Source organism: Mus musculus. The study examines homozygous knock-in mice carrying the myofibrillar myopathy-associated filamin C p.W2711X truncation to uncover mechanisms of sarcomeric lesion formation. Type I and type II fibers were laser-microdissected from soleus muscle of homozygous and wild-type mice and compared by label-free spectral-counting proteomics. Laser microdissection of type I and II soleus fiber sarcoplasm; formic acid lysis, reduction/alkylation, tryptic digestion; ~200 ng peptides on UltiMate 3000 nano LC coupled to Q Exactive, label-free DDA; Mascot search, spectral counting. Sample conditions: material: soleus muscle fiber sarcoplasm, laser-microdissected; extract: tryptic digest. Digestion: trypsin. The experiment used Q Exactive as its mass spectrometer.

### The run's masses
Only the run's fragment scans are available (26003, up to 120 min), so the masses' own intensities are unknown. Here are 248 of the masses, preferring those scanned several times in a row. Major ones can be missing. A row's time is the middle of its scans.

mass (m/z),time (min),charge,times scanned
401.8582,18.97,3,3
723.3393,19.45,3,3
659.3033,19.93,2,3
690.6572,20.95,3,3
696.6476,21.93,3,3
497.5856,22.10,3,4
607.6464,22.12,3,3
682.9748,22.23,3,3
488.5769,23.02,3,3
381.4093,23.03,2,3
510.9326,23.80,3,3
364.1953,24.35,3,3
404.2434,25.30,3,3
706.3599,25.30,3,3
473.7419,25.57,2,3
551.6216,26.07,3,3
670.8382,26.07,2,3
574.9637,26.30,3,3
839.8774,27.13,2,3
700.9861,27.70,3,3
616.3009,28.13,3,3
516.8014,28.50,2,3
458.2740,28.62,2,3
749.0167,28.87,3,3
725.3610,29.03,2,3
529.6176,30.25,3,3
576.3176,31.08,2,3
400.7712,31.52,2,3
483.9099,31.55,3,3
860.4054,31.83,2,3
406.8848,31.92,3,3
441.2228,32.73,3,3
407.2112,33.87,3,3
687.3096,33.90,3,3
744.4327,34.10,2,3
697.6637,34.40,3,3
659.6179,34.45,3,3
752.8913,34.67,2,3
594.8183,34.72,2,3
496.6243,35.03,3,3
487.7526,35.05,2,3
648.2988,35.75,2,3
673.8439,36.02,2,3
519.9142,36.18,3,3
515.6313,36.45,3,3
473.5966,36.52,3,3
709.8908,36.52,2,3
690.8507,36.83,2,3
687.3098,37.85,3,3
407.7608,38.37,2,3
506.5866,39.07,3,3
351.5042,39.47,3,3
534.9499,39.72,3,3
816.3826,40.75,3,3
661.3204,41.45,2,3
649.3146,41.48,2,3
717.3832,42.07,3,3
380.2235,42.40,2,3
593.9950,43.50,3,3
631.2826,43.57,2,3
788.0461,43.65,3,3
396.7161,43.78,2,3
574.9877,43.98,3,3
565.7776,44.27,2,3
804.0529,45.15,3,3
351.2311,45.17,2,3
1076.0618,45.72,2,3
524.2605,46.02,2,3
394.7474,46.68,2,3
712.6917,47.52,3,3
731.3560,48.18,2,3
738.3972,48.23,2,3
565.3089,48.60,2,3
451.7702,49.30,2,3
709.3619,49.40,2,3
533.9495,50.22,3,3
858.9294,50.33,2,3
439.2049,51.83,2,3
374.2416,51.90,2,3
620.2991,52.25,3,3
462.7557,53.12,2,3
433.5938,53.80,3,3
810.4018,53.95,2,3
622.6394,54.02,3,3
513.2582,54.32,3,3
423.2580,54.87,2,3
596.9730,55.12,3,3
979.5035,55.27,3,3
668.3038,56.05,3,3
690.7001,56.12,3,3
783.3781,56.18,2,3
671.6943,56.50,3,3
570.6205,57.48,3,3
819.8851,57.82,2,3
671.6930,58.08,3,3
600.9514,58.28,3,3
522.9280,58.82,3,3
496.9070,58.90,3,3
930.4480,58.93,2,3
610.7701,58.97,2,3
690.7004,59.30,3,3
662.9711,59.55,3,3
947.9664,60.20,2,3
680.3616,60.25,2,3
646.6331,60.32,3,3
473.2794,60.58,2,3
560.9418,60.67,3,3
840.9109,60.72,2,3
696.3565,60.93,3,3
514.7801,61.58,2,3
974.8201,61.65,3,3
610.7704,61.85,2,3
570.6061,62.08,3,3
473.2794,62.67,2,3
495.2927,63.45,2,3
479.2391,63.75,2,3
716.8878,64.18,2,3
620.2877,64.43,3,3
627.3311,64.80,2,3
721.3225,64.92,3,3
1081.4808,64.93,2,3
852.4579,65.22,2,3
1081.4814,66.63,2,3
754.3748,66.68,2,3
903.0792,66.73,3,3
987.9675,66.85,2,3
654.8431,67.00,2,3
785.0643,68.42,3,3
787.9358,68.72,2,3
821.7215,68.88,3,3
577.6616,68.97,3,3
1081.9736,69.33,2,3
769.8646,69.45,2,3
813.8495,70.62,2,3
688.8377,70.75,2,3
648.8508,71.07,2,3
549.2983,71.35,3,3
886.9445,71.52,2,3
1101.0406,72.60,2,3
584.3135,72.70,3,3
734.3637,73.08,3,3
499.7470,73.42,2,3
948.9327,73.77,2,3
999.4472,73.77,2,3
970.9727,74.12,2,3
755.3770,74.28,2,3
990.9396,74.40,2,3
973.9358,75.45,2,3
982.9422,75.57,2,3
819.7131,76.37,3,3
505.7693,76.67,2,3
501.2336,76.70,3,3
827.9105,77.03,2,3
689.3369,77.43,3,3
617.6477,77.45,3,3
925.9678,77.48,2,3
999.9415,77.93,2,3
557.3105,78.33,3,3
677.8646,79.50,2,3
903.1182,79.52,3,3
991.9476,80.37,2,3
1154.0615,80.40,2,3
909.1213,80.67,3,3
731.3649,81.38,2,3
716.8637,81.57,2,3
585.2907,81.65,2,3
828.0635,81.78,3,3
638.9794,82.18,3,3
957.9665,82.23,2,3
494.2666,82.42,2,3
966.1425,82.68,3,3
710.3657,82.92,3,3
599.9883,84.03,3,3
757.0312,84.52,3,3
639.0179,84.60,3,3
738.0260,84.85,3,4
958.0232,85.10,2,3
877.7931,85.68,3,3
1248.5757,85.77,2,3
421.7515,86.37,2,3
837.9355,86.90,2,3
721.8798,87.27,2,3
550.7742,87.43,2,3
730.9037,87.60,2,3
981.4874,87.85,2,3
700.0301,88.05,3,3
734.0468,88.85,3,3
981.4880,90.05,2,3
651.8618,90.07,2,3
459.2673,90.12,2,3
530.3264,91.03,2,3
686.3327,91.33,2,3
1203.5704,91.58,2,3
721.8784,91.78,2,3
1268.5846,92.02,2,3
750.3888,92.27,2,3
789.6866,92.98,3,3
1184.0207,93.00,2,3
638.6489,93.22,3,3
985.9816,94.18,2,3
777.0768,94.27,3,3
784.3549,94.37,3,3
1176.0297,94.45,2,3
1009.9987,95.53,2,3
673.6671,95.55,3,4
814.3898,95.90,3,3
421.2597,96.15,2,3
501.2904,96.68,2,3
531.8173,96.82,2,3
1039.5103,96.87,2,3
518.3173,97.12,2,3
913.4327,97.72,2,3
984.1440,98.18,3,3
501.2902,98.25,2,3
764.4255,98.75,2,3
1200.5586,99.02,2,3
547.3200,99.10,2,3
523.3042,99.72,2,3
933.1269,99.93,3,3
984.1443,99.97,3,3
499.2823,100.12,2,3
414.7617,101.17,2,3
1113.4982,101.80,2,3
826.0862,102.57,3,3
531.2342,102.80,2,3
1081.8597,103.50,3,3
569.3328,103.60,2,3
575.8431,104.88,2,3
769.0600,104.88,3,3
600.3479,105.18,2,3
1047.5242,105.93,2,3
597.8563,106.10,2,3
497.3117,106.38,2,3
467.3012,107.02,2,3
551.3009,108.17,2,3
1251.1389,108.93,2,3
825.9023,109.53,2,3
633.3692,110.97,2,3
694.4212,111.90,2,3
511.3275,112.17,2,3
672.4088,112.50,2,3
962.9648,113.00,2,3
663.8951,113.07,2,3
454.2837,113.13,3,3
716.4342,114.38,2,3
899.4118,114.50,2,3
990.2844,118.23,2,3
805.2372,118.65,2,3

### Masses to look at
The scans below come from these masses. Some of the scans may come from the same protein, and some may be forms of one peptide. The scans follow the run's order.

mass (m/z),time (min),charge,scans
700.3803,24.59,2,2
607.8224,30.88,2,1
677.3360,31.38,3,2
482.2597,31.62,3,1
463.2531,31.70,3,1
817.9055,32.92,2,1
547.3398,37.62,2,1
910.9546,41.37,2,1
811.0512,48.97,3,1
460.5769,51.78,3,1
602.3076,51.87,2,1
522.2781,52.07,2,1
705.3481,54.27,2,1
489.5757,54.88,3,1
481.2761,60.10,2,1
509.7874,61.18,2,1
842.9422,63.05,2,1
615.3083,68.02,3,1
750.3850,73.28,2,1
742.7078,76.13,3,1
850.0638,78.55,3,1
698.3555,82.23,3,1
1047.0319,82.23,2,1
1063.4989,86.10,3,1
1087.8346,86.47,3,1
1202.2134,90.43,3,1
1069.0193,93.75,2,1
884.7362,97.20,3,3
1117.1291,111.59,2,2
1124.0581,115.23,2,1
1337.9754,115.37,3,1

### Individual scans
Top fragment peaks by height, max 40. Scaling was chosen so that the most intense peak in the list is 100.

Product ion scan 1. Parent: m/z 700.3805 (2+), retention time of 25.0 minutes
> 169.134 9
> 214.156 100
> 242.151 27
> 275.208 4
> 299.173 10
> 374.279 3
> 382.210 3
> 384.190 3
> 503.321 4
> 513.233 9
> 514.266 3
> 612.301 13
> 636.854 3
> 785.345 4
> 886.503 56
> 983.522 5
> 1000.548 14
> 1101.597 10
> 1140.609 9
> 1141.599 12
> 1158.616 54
Peaks accounted for:
214.16  a2
886.50  y8
1158.62  y11
242.15  b2
1000.55  y9
612.30  int(PTNAEV)
1141.60  y11-NH3
299.17  b3
1101.60  y10
513.23  int(PTNAE)
1140.61  y11-H2O
983.52  y9-NH3
275.21  y2
503.32  y4
384.19  int(PTNA)
514.27  b5
374.28  y3
382.21  b4-H2O
Best candidate: (cam)-ALGTNPTNAEVKK (more likely than not)
Source protein: Myosin light chain 1/3, skeletal muscle isoform (Myl1, P05977), if the peptide is right

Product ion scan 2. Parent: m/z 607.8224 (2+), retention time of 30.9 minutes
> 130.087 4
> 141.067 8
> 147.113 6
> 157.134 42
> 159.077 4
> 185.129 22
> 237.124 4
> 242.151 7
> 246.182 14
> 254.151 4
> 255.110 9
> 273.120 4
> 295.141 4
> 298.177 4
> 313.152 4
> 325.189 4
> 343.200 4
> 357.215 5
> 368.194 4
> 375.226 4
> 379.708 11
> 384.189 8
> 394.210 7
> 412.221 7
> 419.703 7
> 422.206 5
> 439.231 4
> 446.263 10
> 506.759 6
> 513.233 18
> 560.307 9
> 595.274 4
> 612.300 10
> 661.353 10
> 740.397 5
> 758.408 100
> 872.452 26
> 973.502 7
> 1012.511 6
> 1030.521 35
Peaks accounted for:
758.41  y7
157.13  a2
1030.52  y10
872.45  y8
185.13  b2
513.23  int(PTNAE)
246.18  y2
379.71  y7++
661.35  y6
612.30  int(PTNAEV)
446.26  y4
560.31  y5
255.11  int(GTN-H2O)
384.19  int(PTNA)
141.07  int(GT-H2O)
973.50  y9
242.15  b3
147.11  y1
506.76  y10-H2O++
1012.51  y10-H2O
740.40  y7-H2O
357.22  y3-H2O
159.08  int(GT)
325.19  b4-H2O
295.14  int(TNP-H2O)
439.23  b5-H2O
313.15  int(TNP)
375.23  y3
273.12  int(GTN)
130.09  y1-NH3
343.20  b4
Best candidate: ALGTNPTNAEVK (almost certain)
Source protein: Myosin light chain 1/3, skeletal muscle isoform (Myl1, P05977)

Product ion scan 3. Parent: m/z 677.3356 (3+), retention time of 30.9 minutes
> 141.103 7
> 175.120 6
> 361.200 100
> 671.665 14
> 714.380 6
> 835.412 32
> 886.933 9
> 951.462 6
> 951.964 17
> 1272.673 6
Peaks accounted for:
361.20  y2
835.41  b14++
671.67  prec-NH3+++
886.93  y14++
951.46  y15++
175.12  y1
714.38  y11++
Best candidate: KEDTEK(cam)ERPVEVGDWR (less likely) or KEDTEKERPVE(cam)VGDWR (less likely) or KEDTEKE(cam)RPVEVGDWR (less likely) or KEDTEKERPVEVGD(cam)WR (less likely)
These differ only in where the modification sits.
Source protein: Troponin I, slow skeletal muscle (Tnni1, Q9WUZ5), if the peptide is right

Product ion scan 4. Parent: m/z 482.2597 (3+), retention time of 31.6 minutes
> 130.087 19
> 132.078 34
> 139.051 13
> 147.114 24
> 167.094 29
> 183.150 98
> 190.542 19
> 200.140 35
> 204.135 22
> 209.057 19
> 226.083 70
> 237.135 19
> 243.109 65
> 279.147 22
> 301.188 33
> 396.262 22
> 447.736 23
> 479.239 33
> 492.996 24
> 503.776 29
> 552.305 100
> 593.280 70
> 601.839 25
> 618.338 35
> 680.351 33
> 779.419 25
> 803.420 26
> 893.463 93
Peaks accounted for:
893.46  y8
226.08  b2-NH3
243.11  b2
618.34  int(PINVH(cam))
680.35  y6
479.24  int(NVH(cam)A)
301.19  y3
503.78  y9++
779.42  y7
601.84  y11++
147.11  y1
204.14  y2
130.09  y1-NH3
Best candidate: NQVPINVH(cam)ANPGK (more likely than not)
Source protein: Myomesin-1 (Myom1, Q62234), if the peptide is right

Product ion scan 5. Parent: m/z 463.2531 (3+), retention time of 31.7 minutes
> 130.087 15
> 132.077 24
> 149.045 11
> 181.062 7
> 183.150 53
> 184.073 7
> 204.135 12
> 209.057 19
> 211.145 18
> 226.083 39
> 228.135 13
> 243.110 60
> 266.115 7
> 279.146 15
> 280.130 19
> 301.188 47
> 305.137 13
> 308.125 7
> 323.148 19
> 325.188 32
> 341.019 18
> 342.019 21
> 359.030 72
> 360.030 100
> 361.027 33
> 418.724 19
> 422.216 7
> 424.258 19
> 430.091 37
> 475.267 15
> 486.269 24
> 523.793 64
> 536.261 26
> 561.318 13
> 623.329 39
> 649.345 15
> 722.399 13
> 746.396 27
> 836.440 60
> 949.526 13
Peaks accounted for:
523.79  y10++
836.44  y8
243.11  b2
301.19  y3
623.33  y6
226.08  b2-NH3
325.19  int(QVP)
486.27  y5
424.26  int(VPIN)
418.72  y8++
323.15  int(HAN)
475.27  y9++
130.09  y1-NH3
949.53  y9
722.40  y7
561.32  int(PINVH)
204.14  y2
422.22  int(NVHA)
Best candidate: NQVPINVHANPGK (almost certain)
Source protein: Myomesin-1 (Myom1, Q62234)

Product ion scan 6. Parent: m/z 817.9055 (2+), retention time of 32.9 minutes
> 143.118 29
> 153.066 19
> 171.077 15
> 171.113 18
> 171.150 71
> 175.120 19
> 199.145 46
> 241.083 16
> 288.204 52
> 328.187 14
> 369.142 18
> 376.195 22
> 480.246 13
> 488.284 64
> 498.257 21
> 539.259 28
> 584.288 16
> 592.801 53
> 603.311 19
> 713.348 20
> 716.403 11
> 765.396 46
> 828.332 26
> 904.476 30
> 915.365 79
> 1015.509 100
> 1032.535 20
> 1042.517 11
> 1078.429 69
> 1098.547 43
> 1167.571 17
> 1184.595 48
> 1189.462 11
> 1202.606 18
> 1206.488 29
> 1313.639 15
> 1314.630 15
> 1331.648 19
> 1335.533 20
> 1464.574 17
Peaks accounted for: no ion series assigned
Best candidate: unknown

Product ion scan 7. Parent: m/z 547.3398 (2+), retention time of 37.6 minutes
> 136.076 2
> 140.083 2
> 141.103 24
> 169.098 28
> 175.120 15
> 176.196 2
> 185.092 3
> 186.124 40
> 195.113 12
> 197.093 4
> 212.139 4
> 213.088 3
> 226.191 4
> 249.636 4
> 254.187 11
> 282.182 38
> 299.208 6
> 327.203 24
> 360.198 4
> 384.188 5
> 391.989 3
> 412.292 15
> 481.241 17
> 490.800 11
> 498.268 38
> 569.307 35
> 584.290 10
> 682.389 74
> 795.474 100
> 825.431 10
Peaks accounted for:
795.47  y7
682.39  y6
282.18  b2-NH3
498.27  y4
569.31  y5
169.10  int(AP)
141.10  int(AP-CO)
481.24  y4-NH3
175.12  y1
412.29  b3
195.11  int(PP)
254.19  b4-H2O++
299.21  b2
384.19  y3-NH3
249.64  y4++
Best candidate: (cam)-IKIIAPPER (about even) or IK(cam)IIAPPER (about even)
These differ only in where the modification sits.
Source protein: Actin, alpha skeletal muscle (Acta1, P68134) (or a close relative)

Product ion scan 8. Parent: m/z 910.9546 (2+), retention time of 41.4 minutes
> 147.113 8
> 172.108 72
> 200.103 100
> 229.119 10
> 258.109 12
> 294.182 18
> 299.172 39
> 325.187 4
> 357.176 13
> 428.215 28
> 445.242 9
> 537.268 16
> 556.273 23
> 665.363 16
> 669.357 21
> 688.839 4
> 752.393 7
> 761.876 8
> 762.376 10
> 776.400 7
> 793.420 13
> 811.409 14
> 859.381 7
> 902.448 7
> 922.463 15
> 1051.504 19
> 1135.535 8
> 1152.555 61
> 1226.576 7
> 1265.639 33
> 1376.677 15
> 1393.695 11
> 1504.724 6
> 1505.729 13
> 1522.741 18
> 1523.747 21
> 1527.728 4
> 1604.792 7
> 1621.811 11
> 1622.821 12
Peaks accounted for:
200.10  b2
172.11  a2
1152.56  y9
299.17  b3
1265.64  y10
428.22  b4
556.27  b5
1523.75  y12 M+1
669.36  b6
1051.50  y8
294.18  y2
1522.74  y12
537.27  y4
665.36  y5
922.46  y7
1376.68  y11-NH3
811.41  y13++
357.18  int(VEQ)
793.42  y6
1622.82  y13 M+1
258.11  int(EQ)
1393.70  y11
1621.81  y13
229.12  int(VE)
762.38  y12++ M+1
147.11  y1
1135.54  y9-NH3
761.88  y12++
776.40  y6-NH3
752.39  b7-H2O
1604.79  y13-NH3
902.45  prec-NH3++
1504.72  y12-H2O
1527.73  b13
688.84  y11-NH3++
Best candidate: (cam)-AAVEQLTEEQKNEFK (more likely than not)
Source protein: Troponin C, slow skeletal and cardiac muscles (Tnnc1, P19123), if the peptide is right

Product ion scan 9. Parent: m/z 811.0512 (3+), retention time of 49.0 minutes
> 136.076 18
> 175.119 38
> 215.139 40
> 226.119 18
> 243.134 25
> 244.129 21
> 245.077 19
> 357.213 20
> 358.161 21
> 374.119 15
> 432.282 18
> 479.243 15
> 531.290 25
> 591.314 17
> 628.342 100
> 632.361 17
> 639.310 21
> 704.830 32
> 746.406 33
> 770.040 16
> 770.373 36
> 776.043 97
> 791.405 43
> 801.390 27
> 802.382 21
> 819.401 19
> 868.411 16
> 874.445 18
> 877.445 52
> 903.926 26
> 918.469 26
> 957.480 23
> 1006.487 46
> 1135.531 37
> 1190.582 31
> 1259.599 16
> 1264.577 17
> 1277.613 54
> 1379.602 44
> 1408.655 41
Peaks accounted for:
628.34  y6
791.41  y7
1408.66  b13
175.12  y1
704.83  b13++
801.39  b7-H2O
918.47  b8
531.29  y5
244.13  b2
802.38  b7-NH3
357.21  b3
819.40  b7
136.08  imm(Y)
226.12  b2-H2O
591.31  b5
Best candidate: KDLYANNVM(cam)SGGTTMYPGIADR (less likely) or KDLYANNVMSGGTTM(cam)YPGIADR (less likely)
These differ only in where the modification sits.
Source protein: Actin, alpha skeletal muscle (Acta1, P68134), if the peptide is right

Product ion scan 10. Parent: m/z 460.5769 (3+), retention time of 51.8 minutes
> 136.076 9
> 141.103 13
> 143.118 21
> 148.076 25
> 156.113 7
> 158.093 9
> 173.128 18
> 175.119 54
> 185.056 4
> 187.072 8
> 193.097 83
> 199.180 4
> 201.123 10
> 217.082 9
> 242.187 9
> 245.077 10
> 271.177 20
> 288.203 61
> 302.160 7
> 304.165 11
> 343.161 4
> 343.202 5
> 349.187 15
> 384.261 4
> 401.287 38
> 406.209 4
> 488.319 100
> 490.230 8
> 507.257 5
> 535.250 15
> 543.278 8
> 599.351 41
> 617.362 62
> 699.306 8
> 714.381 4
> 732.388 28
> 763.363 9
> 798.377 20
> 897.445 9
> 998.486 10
Peaks accounted for:
488.32  y4
193.10  a1
617.36  y5
288.20  y2
175.12  y1
599.35  y5-H2O
401.29  y3
732.39  y6
271.18  y2-NH3
173.13  int(SL-CO)
535.25  b4
349.19  b2
201.12  int(SL)
245.08  int(DE)
158.09  y1-NH3
763.36  b6
217.08  int(ES)
136.08  imm(Y)
187.07  int(GE)
507.26  a4
384.26  y3-NH3
406.21  b3
714.38  y6-H2O
Best candidate: (cam)-YKGELDESLLR (more likely than not)
Source protein: Myomesin-1 (Myom1, Q62234), if the peptide is right

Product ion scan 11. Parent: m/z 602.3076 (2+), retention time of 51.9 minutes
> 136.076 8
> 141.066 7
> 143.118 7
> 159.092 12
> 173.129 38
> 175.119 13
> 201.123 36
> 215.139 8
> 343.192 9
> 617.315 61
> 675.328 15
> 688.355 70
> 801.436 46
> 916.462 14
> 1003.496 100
Peaks accounted for:
1003.50  y8
688.36  y5
173.13  a2
201.12  b2
916.46  y7
175.12  y1
Best candidate: LSSVED(cam)GRQR (less likely) or LSSVE(cam)DGRQR (less likely)
These differ only in where the modification sits.
Source protein: Collagen alpha-1(XV) chain (Col15a1, O35206), if the peptide is right

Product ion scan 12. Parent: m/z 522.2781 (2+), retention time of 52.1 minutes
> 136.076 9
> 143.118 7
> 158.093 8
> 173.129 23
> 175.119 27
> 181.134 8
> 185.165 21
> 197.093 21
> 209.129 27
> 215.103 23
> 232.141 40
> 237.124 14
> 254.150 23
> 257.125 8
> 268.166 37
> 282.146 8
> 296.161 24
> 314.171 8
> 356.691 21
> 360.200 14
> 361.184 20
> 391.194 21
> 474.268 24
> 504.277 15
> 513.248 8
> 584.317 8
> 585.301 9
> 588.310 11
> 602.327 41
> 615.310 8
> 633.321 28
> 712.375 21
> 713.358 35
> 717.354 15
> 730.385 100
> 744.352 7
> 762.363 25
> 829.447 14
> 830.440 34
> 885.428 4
Peaks accounted for:
730.39  y6
602.33  y5
713.36  y6-NH3
175.12  y1
296.16  b3-H2O
712.38  y6-H2O
356.69  y6-H2O++
360.20  y3
585.30  y5-NH3
158.09  y1-NH3
314.17  b3
584.32  y5-H2O
Best candidate: AELQELNAR (more likely than not)

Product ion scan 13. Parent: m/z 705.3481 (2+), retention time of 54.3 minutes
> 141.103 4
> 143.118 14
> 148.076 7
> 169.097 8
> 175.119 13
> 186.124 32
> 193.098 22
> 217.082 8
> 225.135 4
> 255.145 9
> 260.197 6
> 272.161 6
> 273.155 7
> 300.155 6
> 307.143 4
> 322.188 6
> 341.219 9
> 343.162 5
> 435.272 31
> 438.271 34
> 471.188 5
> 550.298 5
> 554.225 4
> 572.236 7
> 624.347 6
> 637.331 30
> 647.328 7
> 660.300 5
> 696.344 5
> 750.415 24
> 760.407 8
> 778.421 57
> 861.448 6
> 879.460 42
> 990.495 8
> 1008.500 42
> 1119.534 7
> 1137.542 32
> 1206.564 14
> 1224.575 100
Peaks accounted for:
1224.58  y10
879.46  y7
1008.50  y8
186.12  b2
1137.54  y9
435.27  y3
637.33  y5
750.42  y6
1206.56  y10-H2O
175.12  y1
255.15  b3-H2O
990.50  y8-H2O
169.10  b2-NH3
217.08  int(SE)
273.16  b3
1119.53  y9-H2O
322.19  y2
861.45  y7-H2O
696.34  prec-H2O++
550.30  y4
Best candidate: GKSEEELSDLFR (almost certain)
Source protein: Troponin C, slow skeletal and cardiac muscles (Tnnc1, P19123)

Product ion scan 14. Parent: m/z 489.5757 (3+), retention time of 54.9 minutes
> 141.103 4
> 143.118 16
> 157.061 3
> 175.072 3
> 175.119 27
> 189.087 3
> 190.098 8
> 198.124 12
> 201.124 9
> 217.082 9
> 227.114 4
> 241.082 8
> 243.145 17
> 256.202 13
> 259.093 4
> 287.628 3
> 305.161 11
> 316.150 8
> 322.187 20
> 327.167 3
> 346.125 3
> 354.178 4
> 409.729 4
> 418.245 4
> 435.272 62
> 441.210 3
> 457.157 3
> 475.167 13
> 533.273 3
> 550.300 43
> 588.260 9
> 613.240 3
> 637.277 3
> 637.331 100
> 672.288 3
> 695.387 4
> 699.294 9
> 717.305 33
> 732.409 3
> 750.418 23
Compared with scan 13, the neutral mass is about 57.02 Da heavier. Shared peaks include that scan's y1, y2, y3, y4, y5 and y6. Shifted by that mass: scan 13's b2 to 243.15.
Peaks accounted for:
637.33  y5
435.27  y3
550.30  y4
717.31  b6
175.12  y1
750.42  y6
322.19  y2
243.15  b2
475.17  int(SEEE)
305.16  y2-NH3
588.26  b5
201.12  int(LS)
699.29  b6-H2O
217.08  int(SE)
316.15  int(LSD)
241.08  int(EE-H2O)
259.09  int(EE)
418.25  y3-NH3
346.13  int(SEE)
189.09  int(SE-CO)
533.27  y4-NH3
441.21  b4-H2O
732.41  y6-H2O
Best candidate: (cam)-GKSEEELSDLFR (more likely than not)
Source protein: Troponin C, slow skeletal and cardiac muscles (Tnnc1, P19123), if the peptide is right

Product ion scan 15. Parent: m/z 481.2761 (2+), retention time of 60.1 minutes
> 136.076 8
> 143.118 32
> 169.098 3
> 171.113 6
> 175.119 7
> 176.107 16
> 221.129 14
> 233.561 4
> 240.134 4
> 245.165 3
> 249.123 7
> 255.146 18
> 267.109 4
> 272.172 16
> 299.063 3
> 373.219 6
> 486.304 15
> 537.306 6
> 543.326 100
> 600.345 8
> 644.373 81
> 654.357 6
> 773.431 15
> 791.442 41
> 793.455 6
Peaks accounted for:
543.33  y5
644.37  y6
791.44  y7
143.12  a2
255.15  y2-NH3
272.17  y2
773.43  y7-H2O
486.30  y4
221.13  int(FT-CO)
175.12  y1
249.12  int(FT)
373.22  y3
171.11  b2
Best candidate: GLFTGLTPR (almost certain)
Source protein: Mitochondrial carrier homolog 2 (Mtch2, Q791V5)

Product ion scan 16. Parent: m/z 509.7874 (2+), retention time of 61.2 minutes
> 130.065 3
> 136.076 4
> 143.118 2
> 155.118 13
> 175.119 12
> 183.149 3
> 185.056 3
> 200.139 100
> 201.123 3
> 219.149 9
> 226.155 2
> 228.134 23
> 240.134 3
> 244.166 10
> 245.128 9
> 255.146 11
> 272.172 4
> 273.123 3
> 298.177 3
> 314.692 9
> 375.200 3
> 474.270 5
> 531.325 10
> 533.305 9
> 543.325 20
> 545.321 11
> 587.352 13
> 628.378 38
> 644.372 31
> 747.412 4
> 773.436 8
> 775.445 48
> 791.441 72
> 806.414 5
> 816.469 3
Relative to scan 15, the neutral mass is about 57.02 Da heavier. The peaks in common include that scan's y1, y2, y5, y6 and y7. Shifted by that mass: scan 15's b2 to 228.13.
Peaks accounted for:
200.14  a2
791.44  y7
644.37  y6
228.13  b2
543.33  y5
175.12  y1
255.15  y2-NH3
773.44  y7-H2O
272.17  y2
375.20  b3
Best candidate: (cam)-GLFTGLTPR (more likely than not)
Source protein: Mitochondrial carrier homolog 2 (Mtch2, Q791V5), if the peptide is right

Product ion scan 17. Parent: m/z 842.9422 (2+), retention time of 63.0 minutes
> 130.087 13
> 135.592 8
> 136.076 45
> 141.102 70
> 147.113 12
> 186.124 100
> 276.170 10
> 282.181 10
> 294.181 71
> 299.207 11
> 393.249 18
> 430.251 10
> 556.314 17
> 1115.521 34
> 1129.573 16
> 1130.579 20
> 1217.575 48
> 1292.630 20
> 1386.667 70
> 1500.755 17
Peaks accounted for:
186.12  b1
294.18  y2
1386.67  y12
136.08  imm(Y)
1115.52  y9
1130.58  b10 M+1
1292.63  b11
393.25  y3
556.31  y4
1129.57  b10
130.09  y1-NH3
147.11  y1
299.21  b2
276.17  y2-H2O
282.18  b2-NH3
Best candidate: (cam)-KLGLTEEDSVYVFK (more likely than not) or K(cam)LGLTEEDSVYVFK (less likely)
These differ only in where the modification sits.
Source protein: Calsequestrin-1 (Casq1, O09165)

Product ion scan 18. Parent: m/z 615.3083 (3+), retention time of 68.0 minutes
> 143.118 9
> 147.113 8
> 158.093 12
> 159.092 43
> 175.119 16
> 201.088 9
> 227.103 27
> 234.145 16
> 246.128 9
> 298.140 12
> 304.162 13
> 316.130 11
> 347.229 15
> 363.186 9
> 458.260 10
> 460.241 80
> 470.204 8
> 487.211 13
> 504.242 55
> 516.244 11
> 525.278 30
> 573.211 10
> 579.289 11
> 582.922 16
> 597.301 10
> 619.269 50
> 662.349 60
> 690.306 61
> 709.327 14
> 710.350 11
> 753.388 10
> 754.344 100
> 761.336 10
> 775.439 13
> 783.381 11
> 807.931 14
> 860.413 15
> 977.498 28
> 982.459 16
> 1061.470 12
Peaks accounted for:
754.34  b7
662.35  y5
159.09  imm(W)
977.50  y8
234.15  y2
982.46  b9
347.23  y3
807.93  y14++
775.44  y6
298.14  int(PAE)
516.24  int(SLWE)
458.26  y4-H2O
147.11  y1
Best candidate: (cam)-GDARPAEIDSLWEISK (more likely than not) or GD(cam)ARPAEIDSLWEISK (less likely)
These differ only in where the modification sits.
Source protein: NADH dehydrogenase [ubiquinone] flavoprotein 1, mitochondrial (Ndufv1, Q91YT0), if the peptide is right

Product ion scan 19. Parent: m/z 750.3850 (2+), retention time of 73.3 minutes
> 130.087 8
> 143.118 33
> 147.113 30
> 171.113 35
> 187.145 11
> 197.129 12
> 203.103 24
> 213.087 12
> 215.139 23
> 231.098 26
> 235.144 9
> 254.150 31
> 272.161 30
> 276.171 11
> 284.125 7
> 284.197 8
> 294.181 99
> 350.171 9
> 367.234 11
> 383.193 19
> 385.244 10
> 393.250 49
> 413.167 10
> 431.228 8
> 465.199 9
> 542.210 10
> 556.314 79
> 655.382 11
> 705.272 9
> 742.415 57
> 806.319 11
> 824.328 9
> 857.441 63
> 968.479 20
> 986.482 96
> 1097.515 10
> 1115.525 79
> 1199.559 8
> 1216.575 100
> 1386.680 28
Peaks accounted for:
1216.58  y10
294.18  y2
986.48  y8
556.31  y4
1115.53  y9
857.44  y7
742.42  y6
393.25  y3
171.11  b2
143.12  a2
254.15  int(GLT-H2O)
147.11  y1
272.16  int(GLT)
1386.68  y12
231.10  int(TE)
203.10  int(TE-CO)
215.14  int(LT)
968.48  y8-H2O
213.09  int(TE-H2O)
197.13  int(LT-H2O)
187.15  int(LT-CO)
276.17  y2-H2O
367.23  b4-H2O
655.38  y5
385.24  b4
1097.52  y9-H2O
465.20  int(DSVY)
350.17  int(SVY)
284.20  b3
130.09  y1-NH3
Best candidate: LGLTEEDSVYVFK (almost certain)
Source protein: Calsequestrin-1 (Casq1, O09165)

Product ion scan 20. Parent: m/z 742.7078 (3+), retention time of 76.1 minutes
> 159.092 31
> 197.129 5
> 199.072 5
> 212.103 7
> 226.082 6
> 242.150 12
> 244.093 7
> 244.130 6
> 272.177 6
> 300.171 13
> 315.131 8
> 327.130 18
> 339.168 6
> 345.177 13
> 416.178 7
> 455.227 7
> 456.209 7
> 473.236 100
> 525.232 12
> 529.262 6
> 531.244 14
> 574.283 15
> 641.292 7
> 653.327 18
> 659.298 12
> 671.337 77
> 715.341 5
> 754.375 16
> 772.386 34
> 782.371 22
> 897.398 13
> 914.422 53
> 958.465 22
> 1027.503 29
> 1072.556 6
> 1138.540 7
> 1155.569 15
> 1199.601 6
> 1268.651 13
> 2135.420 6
Peaks accounted for:
473.24  y4
671.34  y6
914.42  y8
772.39  b8
159.09  imm(W)
1027.50  y9
958.47  b9
782.37  y7-H2O
327.13  int(PND)
653.33  y6-H2O
754.38  b8-H2O
574.28  y5
1155.57  y10
531.24  b6
1268.65  y11
345.18  b4
897.40  y8-NH3
300.17  int(IW)
242.15  int(QI)
525.23  int(PTPND)
659.30  b7
315.13  int(GEQ)
212.10  int(PN)
455.23  y4-H2O
456.21  y4-NH3
1138.54  y10-NH3
416.18  int(TGEQ)
641.29  b7-H2O
244.09  int(NE)
244.13  b3
272.18  int(IW-CO)
226.08  int(NE-H2O)
1199.60  b11
Best candidate: SGVTGEQIWLQINEPTPNDK (almost certain)
Source protein: Myomesin-1 (Myom1, Q62234)

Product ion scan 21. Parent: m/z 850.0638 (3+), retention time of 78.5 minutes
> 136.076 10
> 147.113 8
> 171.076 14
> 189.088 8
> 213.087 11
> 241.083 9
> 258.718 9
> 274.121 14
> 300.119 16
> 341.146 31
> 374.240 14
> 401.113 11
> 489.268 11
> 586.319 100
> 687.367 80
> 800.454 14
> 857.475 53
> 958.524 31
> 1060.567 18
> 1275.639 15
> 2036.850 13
Peaks accounted for:
586.32  y5
687.37  y6
857.48  y8
958.52  y9
341.15  int(PDQ)
300.12  b3-H2O
1275.64  y12
274.12  int(C(cam)L)
374.24  y3
800.45  y7
171.08  b2-H2O
213.09  int(PD)
489.27  y4
136.08  imm(Y)
147.11  y1
189.09  b2
Best candidate: STEEC(cam)LSYFGVSETTGLTPDQVK (highly likely)
Source protein: Sarcoplasmic/endoplasmic reticulum calcium ATPase 1 (Atp2a1, Q8R429)

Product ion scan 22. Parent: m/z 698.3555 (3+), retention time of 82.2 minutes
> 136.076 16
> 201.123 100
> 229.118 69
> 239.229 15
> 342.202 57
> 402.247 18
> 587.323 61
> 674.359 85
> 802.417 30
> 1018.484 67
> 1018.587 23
Peaks accounted for:
201.12  a2
674.36  y8
229.12  b2
1018.48  y11
587.32  y7
342.20  b3
802.42  y9
402.25  y4
136.08  imm(Y)
Best candidate: DLLVTGAYEITDQSGGAGGLR (highly likely)
Source protein: Transmembrane emp24 domain-containing protein 10 (Tmed10, Q9D1D4)

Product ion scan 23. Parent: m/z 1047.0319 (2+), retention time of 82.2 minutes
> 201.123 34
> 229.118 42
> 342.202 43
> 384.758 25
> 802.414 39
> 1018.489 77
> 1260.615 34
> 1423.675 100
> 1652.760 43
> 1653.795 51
The same neutral mass as scan 22, at another charge and at about the same time. The peaks in common include scan 22's b2, b3, y9 and y11.
Peaks accounted for:
1423.68  y14
1018.49  y11
342.20  b3
229.12  b2
802.41  y9
201.12  a2
1260.62  y13
Best candidate: DLLVTGAYEITDQSGGAGGLR (highly likely)
Source protein: Transmembrane emp24 domain-containing protein 10 (Tmed10, Q9D1D4)

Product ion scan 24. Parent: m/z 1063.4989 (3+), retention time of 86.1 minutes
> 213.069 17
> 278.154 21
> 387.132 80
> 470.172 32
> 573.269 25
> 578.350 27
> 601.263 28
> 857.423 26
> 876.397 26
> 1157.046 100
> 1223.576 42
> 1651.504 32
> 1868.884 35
Peaks accounted for:
1157.05  y21++
387.13  b3
1223.58  y10
1868.88  y17
470.17  b4-H2O
601.26  b5
876.40  b7
573.27  a5
278.15  y2
Best candidate: C(cam)PETLFQPSFIGMESAGIHETTYNSIMK (about even)
Source protein: Actin, alpha skeletal muscle (Acta1, P68134) (or a close relative), if the peptide is right

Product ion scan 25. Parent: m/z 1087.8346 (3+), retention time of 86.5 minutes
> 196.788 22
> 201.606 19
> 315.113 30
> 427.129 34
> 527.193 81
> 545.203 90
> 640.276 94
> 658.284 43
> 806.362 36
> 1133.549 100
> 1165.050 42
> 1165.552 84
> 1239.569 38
Peaks accounted for:
640.28  b5-H2O
545.20  b4
1165.55  y21++ M+1
527.19  b4-H2O
658.28  b5
1165.05  y21++
1239.57  y10
315.11  b2
Best candidate: (cam)-C(cam)PETLFQPSFIGMESAGIHETTYNSIM(ox)K (less likely)
Source protein: Actin, alpha skeletal muscle (Acta1, P68134) (or a close relative), if the peptide is right

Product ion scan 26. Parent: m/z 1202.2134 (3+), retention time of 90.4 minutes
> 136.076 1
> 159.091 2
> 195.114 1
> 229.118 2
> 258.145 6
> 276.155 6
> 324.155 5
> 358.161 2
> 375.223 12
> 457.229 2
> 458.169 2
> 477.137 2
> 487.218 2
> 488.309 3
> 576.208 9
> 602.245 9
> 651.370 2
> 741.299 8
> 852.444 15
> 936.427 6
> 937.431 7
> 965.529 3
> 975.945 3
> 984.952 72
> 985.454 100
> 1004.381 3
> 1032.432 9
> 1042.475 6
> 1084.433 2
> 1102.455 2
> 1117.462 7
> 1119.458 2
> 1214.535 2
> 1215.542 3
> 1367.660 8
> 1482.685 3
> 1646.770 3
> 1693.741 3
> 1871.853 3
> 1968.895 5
Peaks accounted for: no ion series assigned
Best candidate: unassigned

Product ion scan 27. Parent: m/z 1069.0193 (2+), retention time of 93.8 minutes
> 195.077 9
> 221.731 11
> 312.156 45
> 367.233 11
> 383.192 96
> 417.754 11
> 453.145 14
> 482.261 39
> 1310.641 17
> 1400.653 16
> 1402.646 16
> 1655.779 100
Peaks accounted for:
1655.78  y14
383.19  b4
312.16  b3
482.26  b5
1400.65  y11
367.23  int(PVAV)
195.08  b2-H2O
Best candidate: DPVAVPSAPYDITC(cam)LESFR (about even)
Source protein: Myomesin-1 (Myom1, Q62234), if the peptide is right

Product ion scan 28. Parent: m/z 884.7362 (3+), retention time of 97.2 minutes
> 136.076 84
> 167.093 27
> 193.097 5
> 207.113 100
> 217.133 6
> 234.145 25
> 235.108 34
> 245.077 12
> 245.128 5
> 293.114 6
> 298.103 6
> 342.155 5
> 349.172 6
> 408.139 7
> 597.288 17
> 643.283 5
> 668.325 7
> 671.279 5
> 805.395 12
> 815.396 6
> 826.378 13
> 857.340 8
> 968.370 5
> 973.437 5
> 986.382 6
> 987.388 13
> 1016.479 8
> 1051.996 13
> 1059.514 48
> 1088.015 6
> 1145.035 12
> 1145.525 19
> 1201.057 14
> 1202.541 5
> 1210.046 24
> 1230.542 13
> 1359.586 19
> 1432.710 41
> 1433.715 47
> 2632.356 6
Peaks accounted for:
207.11  a2
136.08  imm(Y)
1059.51  y9
1433.72  y12 M+1
1432.71  y12
235.11  b2
234.15  y2
597.29  y5
1052.00  y17++
245.08  int(ED)
1145.04  y19++
805.40  y13-NH3++
1016.48  y16++
668.33  y6
408.14  int(YED)
293.11  int(YE)
349.17  y3
815.40  y7
217.13  int(PF-CO)
245.13  int(PF)
342.16  int(FH(cam))
Best candidate: AYEDAAEEFH(cam)PYIPFFATFDSK (about even) or AYEDAAE(cam)EFHPYIPFFATFDSK (less likely) or AYEDAAEE(cam)FHPYIPFFATFDSK (less likely)
These differ only in where the modification sits.
Source protein: Calsequestrin-1 (Casq1, O09165), if the peptide is right

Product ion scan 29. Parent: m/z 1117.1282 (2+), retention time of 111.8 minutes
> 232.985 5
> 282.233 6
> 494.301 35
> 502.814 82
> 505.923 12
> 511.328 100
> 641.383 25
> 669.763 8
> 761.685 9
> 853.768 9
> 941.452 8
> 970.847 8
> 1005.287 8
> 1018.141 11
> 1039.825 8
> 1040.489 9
Peaks accounted for: no ion series assigned
Best candidate: not identified

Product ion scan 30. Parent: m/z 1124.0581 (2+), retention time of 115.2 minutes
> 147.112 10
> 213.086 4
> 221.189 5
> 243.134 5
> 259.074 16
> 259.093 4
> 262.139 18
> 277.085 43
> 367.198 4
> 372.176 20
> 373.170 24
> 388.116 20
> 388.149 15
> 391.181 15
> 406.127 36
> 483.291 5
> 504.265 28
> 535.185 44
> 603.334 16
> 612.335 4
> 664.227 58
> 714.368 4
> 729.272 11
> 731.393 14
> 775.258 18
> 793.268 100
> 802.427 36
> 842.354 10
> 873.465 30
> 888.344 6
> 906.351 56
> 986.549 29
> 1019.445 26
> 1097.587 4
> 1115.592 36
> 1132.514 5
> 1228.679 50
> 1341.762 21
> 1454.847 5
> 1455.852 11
Peaks accounted for:
793.27  b6
664.23  b5
906.35  b7
1228.68  y11
535.19  b4
277.09  int(EM(ox))
802.43  y7
1115.59  y10
406.13  int(EM(ox)E)
873.47  y8
986.55  y9
504.27  y4
1019.45  b8
373.17  y3-H2O
1341.76  y12
388.12  int(EM(ox)E-H2O)
372.18  int(EEL)
775.26  b6-H2O
262.14  y2
603.33  y5
259.07  int(EM(ox)-H2O)
388.15  b3
391.18  y3
731.39  y6
729.27  b6-CH4SO
842.35  b7-CH4SO
147.11  y1
888.34  b7-H2O
243.13  int(EL)
1132.51  b9
1454.85  y13
1097.59  y10-H2O
259.09  int(EE)
714.37  y6-NH3
Best candidate: (pyro)-QFEM(ox)EELILELAAQVLEDK (almost certain)
Source protein: Calsequestrin-1 (Casq1, O09165)

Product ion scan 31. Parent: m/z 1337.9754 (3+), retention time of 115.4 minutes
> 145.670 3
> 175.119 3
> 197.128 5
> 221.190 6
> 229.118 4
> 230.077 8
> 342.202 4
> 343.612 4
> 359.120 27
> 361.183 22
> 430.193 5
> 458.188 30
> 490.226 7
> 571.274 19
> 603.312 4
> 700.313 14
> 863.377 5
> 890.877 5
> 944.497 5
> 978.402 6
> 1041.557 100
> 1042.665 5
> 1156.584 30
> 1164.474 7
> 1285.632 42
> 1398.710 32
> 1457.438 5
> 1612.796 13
Peaks accounted for:
1041.56  y9
1285.63  y11
1398.71  y12
458.19  b4
1156.58  y10
359.12  b3
361.18  y3
571.27  b5
700.31  b6
1612.80  y14
230.08  b2
490.23  y4
1164.47  b10
978.40  b8
197.13  int(PV)
863.38  b7
944.50  y8
430.19  a4
603.31  y5
229.12  int(EV)
342.20  int(EVI)
175.12  y1
Best candidate: (cam)-GDEVIEYDGEFSADTLVEFLLDVLEDPVELIEGER (more likely than not)
Source protein: Calsequestrin-1 (Casq1, O09165), if the peptide is right

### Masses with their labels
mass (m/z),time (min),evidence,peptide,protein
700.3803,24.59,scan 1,(cam)-ALGTNPTNAEVKK (uncertain),"Myl1, if the peptide is right"
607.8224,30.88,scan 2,ALGTNPTNAEVK,Myl1
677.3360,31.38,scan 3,KEDTEK(cam)ERPVEVGDWR (only a guess),"Tnni1, if the peptide is right"
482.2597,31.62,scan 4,NQVPINVH(cam)ANPGK (uncertain),"Myom1, if the peptide is right"
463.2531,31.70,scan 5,NQVPINVHANPGK,Myom1
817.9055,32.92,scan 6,unassigned,-
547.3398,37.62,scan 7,(cam)-IKIIAPPER (site uncertain),Acta1 (or a close relative)
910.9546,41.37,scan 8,(cam)-AAVEQLTEEQKNEFK (uncertain),"Tnnc1, if the peptide is right"
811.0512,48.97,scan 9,KDLYANNVM(cam)SGGTTMYPGIADR (only a guess),"Acta1, if the peptide is right"
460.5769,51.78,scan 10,(cam)-YKGELDESLLR (uncertain),"Myom1, if the peptide is right"
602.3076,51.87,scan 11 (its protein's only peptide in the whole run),LSSVED(cam)GRQR (only a guess),"Col15a1, if the peptide is right (rests on one peptide)"
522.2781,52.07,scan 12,AELQELNAR (uncertain),-
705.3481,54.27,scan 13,GKSEEELSDLFR,Tnnc1
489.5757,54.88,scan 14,(cam)-GKSEEELSDLFR (uncertain),"Tnnc1, if the peptide is right"
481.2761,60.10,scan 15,GLFTGLTPR,Mtch2
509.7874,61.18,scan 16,(cam)-GLFTGLTPR (uncertain),"Mtch2, if the peptide is right"
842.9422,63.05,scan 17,(cam)-KLGLTEEDSVYVFK (site uncertain),Casq1
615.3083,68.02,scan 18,(cam)-GDARPAEIDSLWEISK (uncertain),"Ndufv1, if the peptide is right"
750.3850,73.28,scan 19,LGLTEEDSVYVFK,Casq1
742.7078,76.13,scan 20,SGVTGEQIWLQINEPTPNDK,Myom1
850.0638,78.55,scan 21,STEEC(cam)LSYFGVSETTGLTPDQVK,Atp2a1
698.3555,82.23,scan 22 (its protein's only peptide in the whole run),DLLVTGAYEITDQSGGAGGLR,Tmed10 (rests on one peptide)
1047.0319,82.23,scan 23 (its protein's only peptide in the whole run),DLLVTGAYEITDQSGGAGGLR,Tmed10 (rests on one peptide)
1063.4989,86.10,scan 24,C(cam)PETLFQPSFIGMESAGIHETTYNSIMK (uncertain),"Acta1 (or a close relative), if the peptide is right"
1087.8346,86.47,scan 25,(cam)-C(cam)PETLFQPSFIGMESAGIHETTYNSIM(ox)K (only a guess),"Acta1 (or a close relative), if the peptide is right"
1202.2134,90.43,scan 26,unassigned,-
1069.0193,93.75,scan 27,DPVAVPSAPYDITC(cam)LESFR (uncertain),"Myom1, if the peptide is right"
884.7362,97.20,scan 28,AYEDAAEEFH(cam)PYIPFFATFDSK (uncertain),"Casq1, if the peptide is right"
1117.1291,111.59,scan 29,unassigned,-
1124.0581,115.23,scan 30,(pyro)-QFEM(ox)EELILELAAQVLEDK,Casq1
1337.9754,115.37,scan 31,(cam)-GDEVIEYDGEFSADTLVEFLLDVLEDPVELIEGER (uncertain),"Casq1, if the peptide is right"

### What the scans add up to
- Scans 5 and 20: 2 peptides of Myomesin-1 (Myom1, Q62234). These scans cover residues 294-306 and 1489-1508 of its 1667 residues. Scans 4, 10 and 27 may belong here too.
- Scans 17, 19 and 30: 3 peptides of Calsequestrin-1 (Casq1, O09165). These scans cover residues 84-102 and 120-133 of its 405 residues. Scans 28 and 31 may belong here too.